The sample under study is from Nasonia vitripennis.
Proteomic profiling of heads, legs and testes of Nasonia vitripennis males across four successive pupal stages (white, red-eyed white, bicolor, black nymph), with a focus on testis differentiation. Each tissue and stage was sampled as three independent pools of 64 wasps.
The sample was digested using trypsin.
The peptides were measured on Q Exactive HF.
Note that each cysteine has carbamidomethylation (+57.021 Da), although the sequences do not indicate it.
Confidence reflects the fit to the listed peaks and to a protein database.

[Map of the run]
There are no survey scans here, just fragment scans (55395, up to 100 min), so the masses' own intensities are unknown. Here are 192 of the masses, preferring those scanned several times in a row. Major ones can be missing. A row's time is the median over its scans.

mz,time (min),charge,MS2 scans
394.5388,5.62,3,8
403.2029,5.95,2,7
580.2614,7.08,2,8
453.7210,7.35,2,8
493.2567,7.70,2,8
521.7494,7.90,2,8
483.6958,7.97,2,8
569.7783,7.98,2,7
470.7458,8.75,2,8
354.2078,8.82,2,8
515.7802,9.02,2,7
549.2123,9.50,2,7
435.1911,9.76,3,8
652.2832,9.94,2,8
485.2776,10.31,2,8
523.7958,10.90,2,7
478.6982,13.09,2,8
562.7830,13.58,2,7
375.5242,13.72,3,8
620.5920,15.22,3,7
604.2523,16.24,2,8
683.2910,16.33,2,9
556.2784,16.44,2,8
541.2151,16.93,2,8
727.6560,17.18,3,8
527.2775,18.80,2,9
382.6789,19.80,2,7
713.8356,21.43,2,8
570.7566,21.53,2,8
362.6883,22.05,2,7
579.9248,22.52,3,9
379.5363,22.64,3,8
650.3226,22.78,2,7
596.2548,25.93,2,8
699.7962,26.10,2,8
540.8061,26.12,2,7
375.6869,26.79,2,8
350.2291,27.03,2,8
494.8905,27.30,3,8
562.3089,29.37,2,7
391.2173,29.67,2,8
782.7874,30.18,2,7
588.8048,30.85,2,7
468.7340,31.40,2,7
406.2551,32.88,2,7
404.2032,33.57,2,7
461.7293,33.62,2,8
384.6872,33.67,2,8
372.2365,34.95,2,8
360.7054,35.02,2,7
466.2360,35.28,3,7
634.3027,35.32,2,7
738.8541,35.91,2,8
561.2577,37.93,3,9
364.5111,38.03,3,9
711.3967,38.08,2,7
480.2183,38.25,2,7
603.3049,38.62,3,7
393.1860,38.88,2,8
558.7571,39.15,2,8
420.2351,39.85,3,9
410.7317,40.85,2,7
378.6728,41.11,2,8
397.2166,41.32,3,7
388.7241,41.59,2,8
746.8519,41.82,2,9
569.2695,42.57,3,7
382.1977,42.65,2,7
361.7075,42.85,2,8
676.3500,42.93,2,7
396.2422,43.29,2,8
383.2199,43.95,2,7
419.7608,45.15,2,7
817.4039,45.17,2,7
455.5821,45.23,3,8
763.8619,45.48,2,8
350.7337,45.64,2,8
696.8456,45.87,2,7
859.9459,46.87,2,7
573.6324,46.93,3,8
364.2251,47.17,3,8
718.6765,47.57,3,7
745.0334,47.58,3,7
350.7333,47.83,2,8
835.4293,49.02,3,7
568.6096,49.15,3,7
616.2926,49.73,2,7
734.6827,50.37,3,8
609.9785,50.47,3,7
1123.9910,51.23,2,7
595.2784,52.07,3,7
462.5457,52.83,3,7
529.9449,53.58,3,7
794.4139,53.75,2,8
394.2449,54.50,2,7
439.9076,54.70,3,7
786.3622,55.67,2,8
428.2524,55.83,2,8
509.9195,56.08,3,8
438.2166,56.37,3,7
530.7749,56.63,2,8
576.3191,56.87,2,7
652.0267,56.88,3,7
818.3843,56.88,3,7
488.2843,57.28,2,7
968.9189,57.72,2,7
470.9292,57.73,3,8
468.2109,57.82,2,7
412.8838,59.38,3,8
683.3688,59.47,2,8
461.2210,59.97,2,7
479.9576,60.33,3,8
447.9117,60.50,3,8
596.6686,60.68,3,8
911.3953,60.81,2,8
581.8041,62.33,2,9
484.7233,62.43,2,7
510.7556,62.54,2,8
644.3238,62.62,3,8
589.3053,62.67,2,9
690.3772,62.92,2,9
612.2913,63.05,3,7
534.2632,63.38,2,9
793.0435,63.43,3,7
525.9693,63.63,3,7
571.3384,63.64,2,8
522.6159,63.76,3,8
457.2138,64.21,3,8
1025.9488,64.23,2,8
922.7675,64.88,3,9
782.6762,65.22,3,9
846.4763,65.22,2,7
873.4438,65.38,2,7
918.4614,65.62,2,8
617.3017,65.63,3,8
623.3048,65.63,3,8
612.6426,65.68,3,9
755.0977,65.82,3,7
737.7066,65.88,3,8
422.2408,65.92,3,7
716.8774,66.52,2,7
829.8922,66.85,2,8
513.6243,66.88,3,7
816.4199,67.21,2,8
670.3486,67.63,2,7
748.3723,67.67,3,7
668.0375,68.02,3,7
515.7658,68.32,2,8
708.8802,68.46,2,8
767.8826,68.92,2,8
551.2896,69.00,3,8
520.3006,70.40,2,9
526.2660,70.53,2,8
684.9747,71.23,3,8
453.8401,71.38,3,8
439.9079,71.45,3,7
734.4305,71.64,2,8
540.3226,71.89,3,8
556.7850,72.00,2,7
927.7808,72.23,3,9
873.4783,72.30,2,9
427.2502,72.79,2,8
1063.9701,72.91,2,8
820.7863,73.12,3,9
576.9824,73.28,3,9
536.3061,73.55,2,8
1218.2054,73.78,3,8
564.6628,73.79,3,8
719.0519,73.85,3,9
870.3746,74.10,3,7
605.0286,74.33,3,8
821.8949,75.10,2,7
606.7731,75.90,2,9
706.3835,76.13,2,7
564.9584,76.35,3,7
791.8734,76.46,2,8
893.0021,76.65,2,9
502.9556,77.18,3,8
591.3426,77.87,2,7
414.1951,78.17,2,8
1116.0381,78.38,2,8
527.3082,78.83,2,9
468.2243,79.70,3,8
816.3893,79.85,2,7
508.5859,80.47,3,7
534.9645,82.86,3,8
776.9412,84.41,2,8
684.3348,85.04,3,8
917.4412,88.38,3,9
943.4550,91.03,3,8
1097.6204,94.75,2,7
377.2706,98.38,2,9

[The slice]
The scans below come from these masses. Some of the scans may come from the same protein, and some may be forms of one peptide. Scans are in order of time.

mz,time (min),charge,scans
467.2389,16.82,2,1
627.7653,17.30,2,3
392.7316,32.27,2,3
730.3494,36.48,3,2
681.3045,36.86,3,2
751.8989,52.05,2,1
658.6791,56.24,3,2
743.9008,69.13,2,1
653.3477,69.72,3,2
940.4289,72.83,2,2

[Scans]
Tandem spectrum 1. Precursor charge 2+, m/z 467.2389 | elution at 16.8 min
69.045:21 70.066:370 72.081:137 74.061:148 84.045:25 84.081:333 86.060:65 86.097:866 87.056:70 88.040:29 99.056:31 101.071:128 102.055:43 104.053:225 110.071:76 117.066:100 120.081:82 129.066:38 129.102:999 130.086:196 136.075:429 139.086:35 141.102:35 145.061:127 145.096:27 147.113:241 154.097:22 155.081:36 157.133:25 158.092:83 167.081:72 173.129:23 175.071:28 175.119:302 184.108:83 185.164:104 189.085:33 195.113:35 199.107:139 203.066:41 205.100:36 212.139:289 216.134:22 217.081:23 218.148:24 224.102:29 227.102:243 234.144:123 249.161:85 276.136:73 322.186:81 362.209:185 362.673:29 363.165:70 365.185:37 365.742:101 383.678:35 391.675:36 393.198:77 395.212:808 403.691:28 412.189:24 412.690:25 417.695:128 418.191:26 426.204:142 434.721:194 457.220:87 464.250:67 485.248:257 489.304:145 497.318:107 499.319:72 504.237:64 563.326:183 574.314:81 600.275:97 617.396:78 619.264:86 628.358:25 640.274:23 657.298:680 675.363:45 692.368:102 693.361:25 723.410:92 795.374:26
Possible identities:
  GSPEVVM(+15.99)AK (confidence 99%)
Peak identities:
P immonium	70.07
V immonium	72.08
E-H2O immonium	84.05
K-NH3 immonium	84.08
E immonium	102.06
M immonium	104.05
a2	117.07
y1-H2O	129.10
y1-NH3	130.09
b2	145.06
y1	147.11
y2	218.15
b3-H2O	224.10
y3	365.19
y7++	395.21
y4	464.25
y5-CH4SO	499.32
y5	563.33
y6	692.37

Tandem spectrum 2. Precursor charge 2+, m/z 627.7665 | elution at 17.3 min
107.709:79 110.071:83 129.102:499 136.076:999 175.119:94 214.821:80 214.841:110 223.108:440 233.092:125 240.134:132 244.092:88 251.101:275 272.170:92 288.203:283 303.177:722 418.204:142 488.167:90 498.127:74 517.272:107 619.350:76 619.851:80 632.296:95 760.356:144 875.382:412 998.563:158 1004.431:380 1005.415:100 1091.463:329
Possible identities:
  YSEDQDVDQR (confidence 99%)
Peak identities:
Y immonium	136.08
y1	175.12
a2	223.11
b2-H2O	233.09
int. DQ	244.09
b2	251.10
y2	303.18
y3	418.20
y4	517.27
y5	632.30
y6	760.36
y7	875.38
y8	1004.43
y9	1091.46

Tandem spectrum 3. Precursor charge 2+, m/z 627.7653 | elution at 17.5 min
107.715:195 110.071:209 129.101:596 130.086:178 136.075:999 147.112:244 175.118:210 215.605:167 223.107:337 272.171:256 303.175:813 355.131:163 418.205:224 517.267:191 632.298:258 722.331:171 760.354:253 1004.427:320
Same precursor as scan 2 and at about the same time. Recurring here: scan 2's y1, y2, y3, y4, y5, y6 and y8.
Possible identities:
  YSEDQDVDQR (confidence 99%)
Peak identities:
Y immonium	136.08
y1	175.12
a2	223.11
y2	303.18
y3	418.21
y4	517.27
y5	632.30
y6	760.35
y8	1004.43

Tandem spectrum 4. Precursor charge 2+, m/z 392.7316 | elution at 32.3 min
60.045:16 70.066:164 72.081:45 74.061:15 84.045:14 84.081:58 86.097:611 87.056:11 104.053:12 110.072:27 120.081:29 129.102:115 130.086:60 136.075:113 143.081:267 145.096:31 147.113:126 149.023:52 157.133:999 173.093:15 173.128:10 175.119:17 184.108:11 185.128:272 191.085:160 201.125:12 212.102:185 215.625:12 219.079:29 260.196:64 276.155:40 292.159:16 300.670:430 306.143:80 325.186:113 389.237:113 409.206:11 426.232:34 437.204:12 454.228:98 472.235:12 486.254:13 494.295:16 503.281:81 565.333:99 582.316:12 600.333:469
Possible identities:
  ALPNLEK (confidence 99%)
Peak identities:
P immonium	70.07
E-H2O immonium	84.05
K-NH3 immonium	84.08
L/I immonium	86.10
N immonium	87.06
y1-H2O	129.10
y1-NH3	130.09
y1	147.11
a2	157.13
int. PN-CO	184.11
b2	185.13
int. PN	212.10
y2	276.16
y5-NH3++	292.16
y5++	300.67
int. LPN	325.19
y3	389.24
int. PNLE	454.23
y4-NH3	486.25
y4	503.28
y5	600.33

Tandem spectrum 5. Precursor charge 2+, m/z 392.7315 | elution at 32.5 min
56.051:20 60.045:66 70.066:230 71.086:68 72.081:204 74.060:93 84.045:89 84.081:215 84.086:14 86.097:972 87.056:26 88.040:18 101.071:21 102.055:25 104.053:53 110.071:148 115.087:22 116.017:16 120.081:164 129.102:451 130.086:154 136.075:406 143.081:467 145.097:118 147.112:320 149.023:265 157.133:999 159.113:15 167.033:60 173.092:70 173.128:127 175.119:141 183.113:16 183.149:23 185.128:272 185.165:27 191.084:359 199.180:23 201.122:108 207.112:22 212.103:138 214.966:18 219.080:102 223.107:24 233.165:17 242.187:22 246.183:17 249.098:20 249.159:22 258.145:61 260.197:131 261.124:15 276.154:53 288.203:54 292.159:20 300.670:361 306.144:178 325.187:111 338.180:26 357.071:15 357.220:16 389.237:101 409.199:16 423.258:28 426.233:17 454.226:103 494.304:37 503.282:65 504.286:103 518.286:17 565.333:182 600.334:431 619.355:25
Same precursor as scan 4 and at about the same time. Shared peaks include scan 4's b2, y1, y2, y3, y4, y5 and y5++.
Possible identities:
  ALPNLEK (confidence 99%)
Peak identities:
P immonium	70.07
E-H2O immonium	84.05
K-NH3 immonium	84.08
L/I immonium	86.10
N immonium	87.06
E immonium	102.06
y1-H2O	129.10
y1-NH3	130.09
y1	147.11
a2	157.13
b2	185.13
int. PN	212.10
y2-H2O	258.15
y2	276.15
y5-NH3++	292.16
y5++	300.67
int. LPN	325.19
y3	389.24
int. PNLE	454.23
y4	503.28
y5	600.33

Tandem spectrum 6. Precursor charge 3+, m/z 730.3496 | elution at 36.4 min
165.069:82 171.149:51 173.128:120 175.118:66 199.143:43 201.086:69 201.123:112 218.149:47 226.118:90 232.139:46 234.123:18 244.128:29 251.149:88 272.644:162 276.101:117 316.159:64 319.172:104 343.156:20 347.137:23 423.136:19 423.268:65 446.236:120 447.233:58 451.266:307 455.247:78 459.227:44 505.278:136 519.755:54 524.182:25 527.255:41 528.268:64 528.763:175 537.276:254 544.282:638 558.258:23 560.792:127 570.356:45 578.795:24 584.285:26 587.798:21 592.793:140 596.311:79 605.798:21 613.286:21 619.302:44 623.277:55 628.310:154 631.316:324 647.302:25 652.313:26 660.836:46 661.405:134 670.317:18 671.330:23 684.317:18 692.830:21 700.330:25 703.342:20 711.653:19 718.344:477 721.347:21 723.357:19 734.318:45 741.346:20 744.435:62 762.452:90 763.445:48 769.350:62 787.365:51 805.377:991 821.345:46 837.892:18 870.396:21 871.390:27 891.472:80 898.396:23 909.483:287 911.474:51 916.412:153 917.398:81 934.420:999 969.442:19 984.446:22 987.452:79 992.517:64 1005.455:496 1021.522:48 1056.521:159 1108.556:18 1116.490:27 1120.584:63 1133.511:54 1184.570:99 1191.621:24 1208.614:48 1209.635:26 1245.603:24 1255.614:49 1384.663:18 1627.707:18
Possible identities:
  SLIHPLTM(+15.99)M(+15.99)QAESSSPQSGR (confidence 99%)
Peak identities:
a2	173.13
y1	175.12
int. AE	201.09
b2	201.12
int. PQ	226.12
y2	232.14
int. IH	251.15
y5++	272.64
int. M(+15.99)Q	276.10
y6++	316.16
y3	319.17
int. M(+15.99)QA	347.14
int. M(+15.99)M(+15.99)Q	423.14
a4	423.27
b8-H2O++	446.24
y4	447.23
b4	451.27
b8++	455.25
int. PLTM(+15.99)	459.23
b9-H2O++	519.76
int. TM(+15.99)M(+15.99)Q	524.18
y5-NH3	527.26
b9++	528.76
y5	544.28
y11-H2O++	558.26
b10-NH3++	584.29
b10++	592.79
b11-H2O++	619.30
b11++	628.31
y6	631.32
b6	661.41
b12-NH3++	684.32
b12++	692.83
y7-H2O	700.33
y7	718.34
int. PLTM(+15.99)M(+15.99)Q	734.32
b7-H2O	744.44
b7	762.45
y8-H2O	787.37
y8	805.38
b8-H2O	891.47
b8	909.48
y9-H2O	916.41
y9-NH3	917.40
y9	934.42
y10-H2O	987.45
b9-CH4SO	992.52
y10	1005.46
b9	1056.52
y11-NH3	1116.49
b10-CH4SO	1120.58
y11	1133.51
b10	1184.57
b11-CH4SO	1191.62
b11	1255.61
b12	1384.66

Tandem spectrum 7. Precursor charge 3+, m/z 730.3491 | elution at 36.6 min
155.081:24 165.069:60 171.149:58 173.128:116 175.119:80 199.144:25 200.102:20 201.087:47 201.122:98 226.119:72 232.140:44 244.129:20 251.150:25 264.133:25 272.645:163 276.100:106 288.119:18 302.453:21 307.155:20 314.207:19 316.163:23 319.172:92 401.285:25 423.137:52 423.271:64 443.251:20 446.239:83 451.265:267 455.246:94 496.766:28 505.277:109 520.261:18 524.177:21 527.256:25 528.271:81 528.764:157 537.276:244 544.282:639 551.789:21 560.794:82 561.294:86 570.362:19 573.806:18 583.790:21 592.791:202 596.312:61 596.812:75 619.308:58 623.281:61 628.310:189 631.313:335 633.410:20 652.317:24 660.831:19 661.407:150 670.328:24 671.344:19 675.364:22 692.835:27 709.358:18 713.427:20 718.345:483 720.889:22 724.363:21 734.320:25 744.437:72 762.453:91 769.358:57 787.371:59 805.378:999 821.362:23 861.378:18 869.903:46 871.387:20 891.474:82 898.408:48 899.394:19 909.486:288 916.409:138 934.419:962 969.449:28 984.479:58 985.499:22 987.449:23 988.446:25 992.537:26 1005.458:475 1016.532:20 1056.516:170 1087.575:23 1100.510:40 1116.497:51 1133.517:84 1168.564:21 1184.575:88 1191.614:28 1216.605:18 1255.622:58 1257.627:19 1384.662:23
Same precursor as scan 6 and at about the same time. Recurring here: scan 6's y5++, y6, y6++, y7, y8, y9, y10 and y11.
Possible identities:
  SLIHPLTM(+15.99)M(+15.99)QAESSSPQSGR (confidence 99%)
Peak identities:
a2	173.13
y1	175.12
int. QA	200.10
int. AE	201.09
b2	201.12
int. PQ	226.12
y2	232.14
int. IH	251.15
y5-NH3++	264.13
y5++	272.65
int. M(+15.99)Q	276.10
int. AES	288.12
y6-H2O++	307.16
b3	314.21
y6++	316.16
y3	319.17
int. M(+15.99)M(+15.99)Q	423.14
a4	423.27
b8-H2O++	446.24
b4	451.27
b8++	455.25
y5-NH3	527.26
b9++	528.76
y5	544.28
b10-H2O++	583.79
b10++	592.79
b11-H2O++	619.31
b11++	628.31
y6	631.31
a6	633.41
b6	661.41
b12++	692.84
y7	718.35
int. PLTM(+15.99)M(+15.99)Q	734.32
b7-H2O	744.44
b7	762.45
y8-H2O	787.37
y8	805.38
y15++	821.36
y16-NH3++	861.38
b8-H2O	891.47
b8	909.49
y9-H2O	916.41
y9	934.42
y10-H2O	987.45
y10-H2O isotope	988.45
y10	1005.46
b9	1056.52
y11-NH3	1116.50
y11	1133.52
b10	1184.58
b11-CH4SO	1191.61
b11	1255.62
b12	1384.66

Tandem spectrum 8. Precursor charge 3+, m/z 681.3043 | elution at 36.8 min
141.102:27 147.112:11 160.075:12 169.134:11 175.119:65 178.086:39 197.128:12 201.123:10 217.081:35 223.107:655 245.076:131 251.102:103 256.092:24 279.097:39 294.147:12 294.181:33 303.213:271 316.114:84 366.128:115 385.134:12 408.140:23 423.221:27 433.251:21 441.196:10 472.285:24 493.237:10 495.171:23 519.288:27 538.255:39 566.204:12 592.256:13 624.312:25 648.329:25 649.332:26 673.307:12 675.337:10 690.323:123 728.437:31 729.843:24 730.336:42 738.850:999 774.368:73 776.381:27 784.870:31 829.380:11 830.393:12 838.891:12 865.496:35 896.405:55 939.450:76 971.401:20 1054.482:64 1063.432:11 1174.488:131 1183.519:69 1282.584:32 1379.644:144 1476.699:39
Possible identities:
  SYDEAPPVEDYQETDKR (confidence 99%)
Peak identities:
int. PV-CO	169.13
y1	175.12
int. PV	197.13
int. TD	217.08
a2	223.11
int. DE	245.08
b2	251.10
int. YD	279.10
int. PPV	294.18
y2	303.21
int. DEA	316.11
b3	366.13
int. YDE	408.14
int. PPVE	423.22
int. PVED	441.20
b4	495.17
y4	519.29
b5	566.20
y9++	592.26
y5	648.33
y11++	690.32
y12-H2O++	729.84
y12-NH3++	730.34
y12++	738.85
y13++	774.37
y6	776.38
y14++	838.89
y15++	896.41
y7	939.45
y8	1054.48
y9	1183.52
y10	1282.58
y11	1379.64
y12	1476.70

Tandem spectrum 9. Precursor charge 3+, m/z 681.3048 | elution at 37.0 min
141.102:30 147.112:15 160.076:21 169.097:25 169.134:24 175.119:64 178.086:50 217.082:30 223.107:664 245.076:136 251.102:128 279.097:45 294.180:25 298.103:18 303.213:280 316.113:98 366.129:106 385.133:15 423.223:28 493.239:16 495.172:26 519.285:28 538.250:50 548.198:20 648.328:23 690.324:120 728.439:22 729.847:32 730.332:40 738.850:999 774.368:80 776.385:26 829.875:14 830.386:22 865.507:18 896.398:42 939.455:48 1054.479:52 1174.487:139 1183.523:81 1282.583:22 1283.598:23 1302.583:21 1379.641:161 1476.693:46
The same precursor as scan 8 and at about the same time. The peaks in common include scan 8's y9, y10, y11, y11++, y12, y12++, y13++ and y15++.
Possible identities:
  SYDEAPPVEDYQETDKR (confidence 99%)
Peak identities:
int. AP-CO	141.10
int. AP	169.10
y1	175.12
int. TD	217.08
a2	223.11
int. DE	245.08
b2	251.10
int. YD	279.10
int. PPV	294.18
int. DEA-H2O	298.10
y2	303.21
int. DEA	316.11
b3	366.13
int. PPVE	423.22
b4	495.17
y4	519.29
int. PPVED	538.25
b5-H2O	548.20
y5	648.33
y11++	690.32
y12-H2O++	729.85
y12-NH3++	730.33
y12++	738.85
y13++	774.37
y6	776.39
y15++	896.40
y7	939.46
y8	1054.48
y9	1183.52
y10	1282.58
y11	1379.64
y12	1476.69

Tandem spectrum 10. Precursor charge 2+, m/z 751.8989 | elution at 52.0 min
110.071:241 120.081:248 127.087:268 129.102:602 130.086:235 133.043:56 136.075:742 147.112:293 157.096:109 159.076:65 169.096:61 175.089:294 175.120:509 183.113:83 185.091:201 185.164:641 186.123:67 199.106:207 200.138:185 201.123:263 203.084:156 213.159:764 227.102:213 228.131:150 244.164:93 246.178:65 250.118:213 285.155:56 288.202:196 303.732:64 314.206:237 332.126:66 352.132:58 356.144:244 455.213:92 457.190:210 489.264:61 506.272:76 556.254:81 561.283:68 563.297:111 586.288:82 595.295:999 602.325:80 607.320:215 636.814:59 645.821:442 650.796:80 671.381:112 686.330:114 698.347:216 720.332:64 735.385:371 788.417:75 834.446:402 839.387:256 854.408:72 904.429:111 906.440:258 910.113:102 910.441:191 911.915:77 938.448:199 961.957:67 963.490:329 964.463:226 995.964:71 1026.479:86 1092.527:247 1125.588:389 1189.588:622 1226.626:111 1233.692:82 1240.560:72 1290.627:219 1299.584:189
Possible identities:
  IVTPEEVQTAM(+15.99)LR (confidence 99%)
Peak identities:
y1	175.12
int. VT-H2O	183.11
a2	185.16
int. TP	199.11
int. VQ-CO	200.14
int. VT	201.12
b2	213.16
int. PE	227.10
int. VQ	228.13
y2	288.20
b3	314.21
int. PEE	356.14
int. PEEV	455.21
int. TPEE	457.19
y4	506.27
y10-CH4SO++	563.30
y10-H2O++	586.29
y10++	595.30
y5	607.32
y11-H2O++	636.81
y11++	645.82
y6-CH4SO	671.38
y6	735.39
y7	834.45
y8	963.49
y9	1092.53
y10-CH4SO	1125.59
y10	1189.59
y11-CH4SO	1226.63
y11	1290.63

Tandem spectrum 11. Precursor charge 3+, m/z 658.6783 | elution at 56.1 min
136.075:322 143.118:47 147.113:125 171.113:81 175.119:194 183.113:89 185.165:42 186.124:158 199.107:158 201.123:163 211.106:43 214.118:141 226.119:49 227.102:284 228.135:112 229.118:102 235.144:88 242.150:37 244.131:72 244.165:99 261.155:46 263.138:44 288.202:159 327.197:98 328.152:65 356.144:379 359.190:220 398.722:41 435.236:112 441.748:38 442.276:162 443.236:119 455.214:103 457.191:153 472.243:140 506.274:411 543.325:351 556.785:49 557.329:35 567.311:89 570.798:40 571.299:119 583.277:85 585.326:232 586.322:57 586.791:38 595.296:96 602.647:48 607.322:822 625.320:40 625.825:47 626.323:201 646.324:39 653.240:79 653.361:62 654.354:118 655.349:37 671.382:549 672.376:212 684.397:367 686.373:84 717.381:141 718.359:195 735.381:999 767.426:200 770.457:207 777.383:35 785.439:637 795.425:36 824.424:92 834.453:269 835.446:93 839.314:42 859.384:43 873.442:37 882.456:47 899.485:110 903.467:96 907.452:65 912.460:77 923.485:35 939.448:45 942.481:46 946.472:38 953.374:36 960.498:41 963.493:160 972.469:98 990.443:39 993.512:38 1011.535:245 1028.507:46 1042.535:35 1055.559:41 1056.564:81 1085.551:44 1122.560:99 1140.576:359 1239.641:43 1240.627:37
Against scan 10, the neutral mass is about 471.23 Da heavier. Shared peaks include scan 10's y1, y2, y4, y5, y6, y7, y8 and y10++. Shifted by that mass: that scan's b2 to 684.40 (b6 here), b3 to 785.44 (b7 here).
Possible identities:
  LDDKIVTPEEVQTAM(+15.99)LR (confidence 99%)
Peak identities:
int. TP-CO	171.11
y1	175.12
int. TP	199.11
a2	201.12
b2-H2O	211.11
int. PE	227.10
int. VQ	228.14
b2	229.12
int. DK	244.13
y2	288.20
int. TPE	328.15
int. PEE	356.14
y6-H2O++	359.19
y3	435.24
b8++	441.75
y4-CH4SO	442.28
b4-NH3	455.21
int. TPEE	457.19
b4	472.24
y4	506.27
y5-CH4SO	543.33
a5	557.33
b5-H2O	567.31
b10++	570.80
b5	585.33
y10-NH3++	586.79
y10++	595.30
y5	607.32
y6-CH4SO	671.38
b6	684.40
y6-NH3	718.36
y6	735.38
b7-H2O	767.43
b7	785.44
y7	834.45
y8-NH3	946.47
y8	963.49
b9-H2O	993.51
b9	1011.54
b10-H2O	1122.56
b10	1140.58
b11	1239.64

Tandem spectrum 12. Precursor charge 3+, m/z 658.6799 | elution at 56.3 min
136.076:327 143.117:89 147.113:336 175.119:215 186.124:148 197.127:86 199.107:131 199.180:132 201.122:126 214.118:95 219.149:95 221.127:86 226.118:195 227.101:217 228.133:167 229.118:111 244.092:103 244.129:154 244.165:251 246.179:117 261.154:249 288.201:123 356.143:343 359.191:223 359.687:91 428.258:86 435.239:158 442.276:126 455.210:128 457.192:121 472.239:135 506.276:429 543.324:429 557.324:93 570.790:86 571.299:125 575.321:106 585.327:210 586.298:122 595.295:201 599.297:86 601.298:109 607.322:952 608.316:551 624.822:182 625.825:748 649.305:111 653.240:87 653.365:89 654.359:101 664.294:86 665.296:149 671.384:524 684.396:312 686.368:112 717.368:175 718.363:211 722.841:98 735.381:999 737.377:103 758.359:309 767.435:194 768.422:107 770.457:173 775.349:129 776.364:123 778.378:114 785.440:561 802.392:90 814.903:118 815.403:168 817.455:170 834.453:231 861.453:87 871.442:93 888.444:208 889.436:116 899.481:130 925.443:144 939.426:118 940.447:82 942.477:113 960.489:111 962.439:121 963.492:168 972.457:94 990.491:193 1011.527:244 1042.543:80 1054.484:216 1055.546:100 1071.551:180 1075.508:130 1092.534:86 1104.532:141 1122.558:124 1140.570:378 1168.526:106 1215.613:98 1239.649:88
Same precursor as scan 11 and at about the same time. Shared peaks include that scan's y2, y3, y4, y5, y6, y7, y8 and y10++.
Possible identities:
  LDDKIVTPEEVQTAM(+15.99)LR (confidence 99%)
Peak identities:
y1	175.12
a2	201.12
b2	229.12
y2	288.20
int. PEE	356.14
y6-H2O++	359.19
y6-NH3++	359.69
y3	435.24
y4-CH4SO	442.28
b4-NH3	455.21
int. TPEE	457.19
b4	472.24
y4	506.28
y5-CH4SO	543.32
b10++	570.79
b5	585.33
y10-H2O++	586.30
y10++	595.30
y5	607.32
y6-CH4SO	671.38
b6	684.40
y6-H2O	717.37
y6-NH3	718.36
y6	735.38
b7-H2O	767.44
b7-NH3	768.42
b7	785.44
y7	834.45
y8	963.49
b9	1011.53
y9-NH3	1075.51
y9	1092.53
b10-H2O	1122.56
b10	1140.57
b11	1239.65

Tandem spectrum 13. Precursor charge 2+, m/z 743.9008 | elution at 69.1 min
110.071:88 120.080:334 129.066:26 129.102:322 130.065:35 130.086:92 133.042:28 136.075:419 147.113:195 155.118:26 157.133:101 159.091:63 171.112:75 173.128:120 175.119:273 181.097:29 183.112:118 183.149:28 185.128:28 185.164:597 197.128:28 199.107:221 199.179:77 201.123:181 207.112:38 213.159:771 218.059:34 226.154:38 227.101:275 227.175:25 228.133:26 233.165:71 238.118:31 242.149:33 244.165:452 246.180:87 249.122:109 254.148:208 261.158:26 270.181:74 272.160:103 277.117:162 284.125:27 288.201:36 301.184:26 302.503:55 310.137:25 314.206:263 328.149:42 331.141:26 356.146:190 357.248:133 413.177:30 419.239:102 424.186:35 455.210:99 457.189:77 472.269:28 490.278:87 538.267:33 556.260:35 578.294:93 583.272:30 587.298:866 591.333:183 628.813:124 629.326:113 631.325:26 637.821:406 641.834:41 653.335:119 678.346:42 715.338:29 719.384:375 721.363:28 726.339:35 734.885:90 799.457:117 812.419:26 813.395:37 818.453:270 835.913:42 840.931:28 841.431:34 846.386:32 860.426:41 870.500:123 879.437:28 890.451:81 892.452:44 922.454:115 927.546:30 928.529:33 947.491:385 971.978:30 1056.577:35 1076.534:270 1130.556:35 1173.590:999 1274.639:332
Compared with scan 10, this peptide measures about 16.00 Da lighter. The peaks in common include that scan's b2, b3, y1 and y2. Moved by the same mass: that scan's y4 to 490.28, y5 to 591.33, y6 to 719.38, y7 to 818.45, y8 to 947.49.
Possible identities:
  IVTPEEVQTAMLR (confidence 99%)
Peak identities:
int. TP-CO	171.11
int. VT-CO	173.13
y1	175.12
int. TP-H2O	181.10
int. VT-H2O	183.11
a2	185.16
int. TP	199.11
int. VT	201.12
b2	213.16
int. PE	227.10
int. VQ	228.13
y2	288.20
int. TPE-H2O	310.14
b3	314.21
int. TPE	328.15
int. PEE	356.15
y3	419.24
int. PEEV	455.21
int. TPEE	457.19
y4-H2O	472.27
y4	490.28
y10-H2O++	578.29
int. PEEVQ	583.27
y10++	587.30
y5	591.33
y11-H2O++	628.81
y11++	637.82
y12-H2O++	678.35
y6	719.38
prec-H2O++	734.89
y7	818.45
b8-NH3	879.44
y8	947.49
y9	1076.53
y10	1173.59
y11	1274.64

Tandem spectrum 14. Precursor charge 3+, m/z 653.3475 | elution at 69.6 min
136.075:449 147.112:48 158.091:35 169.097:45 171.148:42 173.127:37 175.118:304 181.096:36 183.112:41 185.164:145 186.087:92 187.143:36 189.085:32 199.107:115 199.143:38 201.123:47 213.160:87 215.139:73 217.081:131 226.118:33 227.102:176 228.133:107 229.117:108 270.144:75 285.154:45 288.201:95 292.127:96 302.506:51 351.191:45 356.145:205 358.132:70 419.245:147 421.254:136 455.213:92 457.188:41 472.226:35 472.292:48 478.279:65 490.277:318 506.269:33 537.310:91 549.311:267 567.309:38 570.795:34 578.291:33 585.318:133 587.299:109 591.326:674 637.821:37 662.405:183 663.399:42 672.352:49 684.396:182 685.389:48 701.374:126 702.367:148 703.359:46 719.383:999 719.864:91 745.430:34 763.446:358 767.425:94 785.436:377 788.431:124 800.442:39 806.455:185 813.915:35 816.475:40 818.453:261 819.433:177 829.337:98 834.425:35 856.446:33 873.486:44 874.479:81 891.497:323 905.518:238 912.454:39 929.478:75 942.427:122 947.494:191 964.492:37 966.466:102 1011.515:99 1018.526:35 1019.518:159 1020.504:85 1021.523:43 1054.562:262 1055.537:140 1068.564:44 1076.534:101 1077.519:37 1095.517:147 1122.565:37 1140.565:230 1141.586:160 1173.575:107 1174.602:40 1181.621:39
Compared with scan 11, this peptide measures about 15.99 Da lighter. Shared peaks include that scan's b5, b6, b7, b9, b10, b10++, y1 and y2. Moved by the same mass: that scan's y3 to 419.25, y4 to 490.28, y5 to 591.33, y6 to 719.38, y7 to 818.45.
Possible identities:
  LDDKIVTPEEVQTAMLR (confidence 99%)
Peak identities:
y1-NH3	158.09
y1	175.12
int. TP-H2O	181.10
int. IV-CO	185.16
int. TP	199.11
a2	201.12
int. IV	213.16
int. PE	227.10
int. VQ	228.13
b2	229.12
y2	288.20
y6-H2O++	351.19
int. PEE	356.15
y3	419.25
b4-NH3	455.21
int. TPEE	457.19
y4	490.28
b9++	506.27
b5-H2O	567.31
b10++	570.80
y10-H2O++	578.29
b5	585.32
y10++	587.30
y5	591.33
y11++	637.82
b6	684.40
y6-H2O	701.37
y6-NH3	702.37
y6	719.38
b7-H2O	767.43
b7	785.44
y7-H2O	800.44
y7	818.45
y15-H2O++	856.45
y8-H2O	929.48
y8	947.49
b9	1011.52
y9	1076.53
b10-H2O	1122.57
b10	1140.57
y10	1173.58

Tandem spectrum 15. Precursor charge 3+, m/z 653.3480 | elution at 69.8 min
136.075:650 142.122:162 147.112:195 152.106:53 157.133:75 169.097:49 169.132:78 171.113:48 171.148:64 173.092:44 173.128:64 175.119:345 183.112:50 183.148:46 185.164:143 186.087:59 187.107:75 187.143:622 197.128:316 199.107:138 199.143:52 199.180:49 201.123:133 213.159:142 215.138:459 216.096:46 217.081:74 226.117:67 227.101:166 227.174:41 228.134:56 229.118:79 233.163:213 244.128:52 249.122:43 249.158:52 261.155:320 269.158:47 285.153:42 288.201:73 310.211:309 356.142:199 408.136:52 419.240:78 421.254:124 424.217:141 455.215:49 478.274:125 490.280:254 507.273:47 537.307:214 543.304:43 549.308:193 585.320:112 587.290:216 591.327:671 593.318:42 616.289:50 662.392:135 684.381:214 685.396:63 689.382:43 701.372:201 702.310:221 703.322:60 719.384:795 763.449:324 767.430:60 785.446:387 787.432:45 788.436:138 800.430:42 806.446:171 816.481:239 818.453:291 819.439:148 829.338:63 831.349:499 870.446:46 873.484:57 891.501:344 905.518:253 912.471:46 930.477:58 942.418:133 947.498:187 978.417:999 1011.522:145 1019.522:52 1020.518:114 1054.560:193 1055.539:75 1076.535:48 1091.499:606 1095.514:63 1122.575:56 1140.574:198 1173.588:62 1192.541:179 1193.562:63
Same precursor as scan 14 and at about the same time. The peaks in common include scan 14's y4, y5, y6, y7, y8, y9, y10 and y10++.
Possible identities:
  LDDKIVTPEEVQTAMLR (confidence 99%)
Peak identities:
y1	175.12
a2	201.12
b2	229.12
y2	288.20
int. PEE	356.14
y3	419.24
b4-NH3	455.22
y4	490.28
b5	585.32
y10++	587.29
y5	591.33
b6	684.38
y6-H2O	701.37
y6	719.38
b7-H2O	767.43
b7	785.45
y7-H2O	800.43
y7	818.45
y8-NH3	930.48
y8	947.50
b9	1011.52
y9	1076.54
b10-H2O	1122.58
b10	1140.57
y10	1173.59

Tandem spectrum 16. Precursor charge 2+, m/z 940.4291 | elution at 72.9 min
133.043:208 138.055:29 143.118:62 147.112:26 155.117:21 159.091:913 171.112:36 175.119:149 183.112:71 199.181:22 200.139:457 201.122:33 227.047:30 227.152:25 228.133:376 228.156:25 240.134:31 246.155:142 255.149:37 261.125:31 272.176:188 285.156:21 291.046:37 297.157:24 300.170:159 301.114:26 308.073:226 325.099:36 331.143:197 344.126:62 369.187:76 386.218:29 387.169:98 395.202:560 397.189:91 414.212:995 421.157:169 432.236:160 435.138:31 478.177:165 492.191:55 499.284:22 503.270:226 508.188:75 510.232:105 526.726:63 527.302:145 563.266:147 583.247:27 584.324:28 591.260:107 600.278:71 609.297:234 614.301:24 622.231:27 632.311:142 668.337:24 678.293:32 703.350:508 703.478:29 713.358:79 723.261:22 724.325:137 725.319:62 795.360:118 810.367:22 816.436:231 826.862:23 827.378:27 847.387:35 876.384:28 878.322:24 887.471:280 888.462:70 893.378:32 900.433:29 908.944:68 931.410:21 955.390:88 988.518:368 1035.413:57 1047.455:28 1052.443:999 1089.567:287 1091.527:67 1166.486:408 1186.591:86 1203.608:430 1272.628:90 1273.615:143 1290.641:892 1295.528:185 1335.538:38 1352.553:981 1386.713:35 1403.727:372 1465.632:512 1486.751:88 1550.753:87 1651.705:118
Possible identities:
  NLWLGENPCADVDGYR with an M+1 precursor (confidence 99%)
Peak identities:
C(cam) immonium	133.04
int. LG-CO	143.12
W immonium	159.09
int. LG	171.11
y1	175.12
a2	200.14
b2	228.13
int. LW-CO	272.18
int. LW	300.17
int. GEN	301.11
a3	386.22
y3	395.20
b3-NH3	397.19
b3	414.21
y4	510.23
y9++	526.73
y5	609.30
b6	713.36
y6	724.33
y7	795.36
prec-NH3++	931.41
y8	955.39
y9-NH3	1035.41
y9	1052.44
y10	1166.49
y11	1295.53
y12	1352.55
y13	1465.63
y14	1651.71

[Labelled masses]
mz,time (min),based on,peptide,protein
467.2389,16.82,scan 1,GSPEVVM(+15.99)AK,Protein tilB homolog (A0A7M7LJ51)
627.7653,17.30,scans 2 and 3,YSEDQDVDQR,Protein tilB homolog (A0A7M7LJ51)
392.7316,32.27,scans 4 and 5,ALPNLEK,Protein tilB homolog (A0A7M7LJ51)
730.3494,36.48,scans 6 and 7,SLIHPLTM(+15.99)M(+15.99)QAESSSPQSGR,Protein tilB homolog (A0A7M7LJ51)
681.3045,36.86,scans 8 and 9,SYDEAPPVEDYQETDKR,Protein tilB homolog (A0A7M7LJ51)
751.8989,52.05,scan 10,IVTPEEVQTAM(+15.99)LR,Protein tilB homolog (A0A7M7LJ51)
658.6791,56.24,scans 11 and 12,LDDKIVTPEEVQTAM(+15.99)LR,Protein tilB homolog (A0A7M7LJ51)
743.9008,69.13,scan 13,IVTPEEVQTAMLR,Protein tilB homolog (A0A7M7LJ51)
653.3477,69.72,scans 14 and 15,LDDKIVTPEEVQTAMLR,Protein tilB homolog (A0A7M7LJ51)
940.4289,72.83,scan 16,NLWLGENPCADVDGYR with an M+1 precursor,Protein tilB homolog (A0A7M7LJ51)

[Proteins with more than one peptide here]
- Scans 1, 2, 3, 4, 5, 6, 7, 8, 9, 10, 11, 12, 13, 14, 15 and 16: 8 peptides of Protein tilB homolog (100118264, A0A7M7LJ51). These scans cover residues 92-107, 113-136, 139-177 and 188-204 of its 389 residues.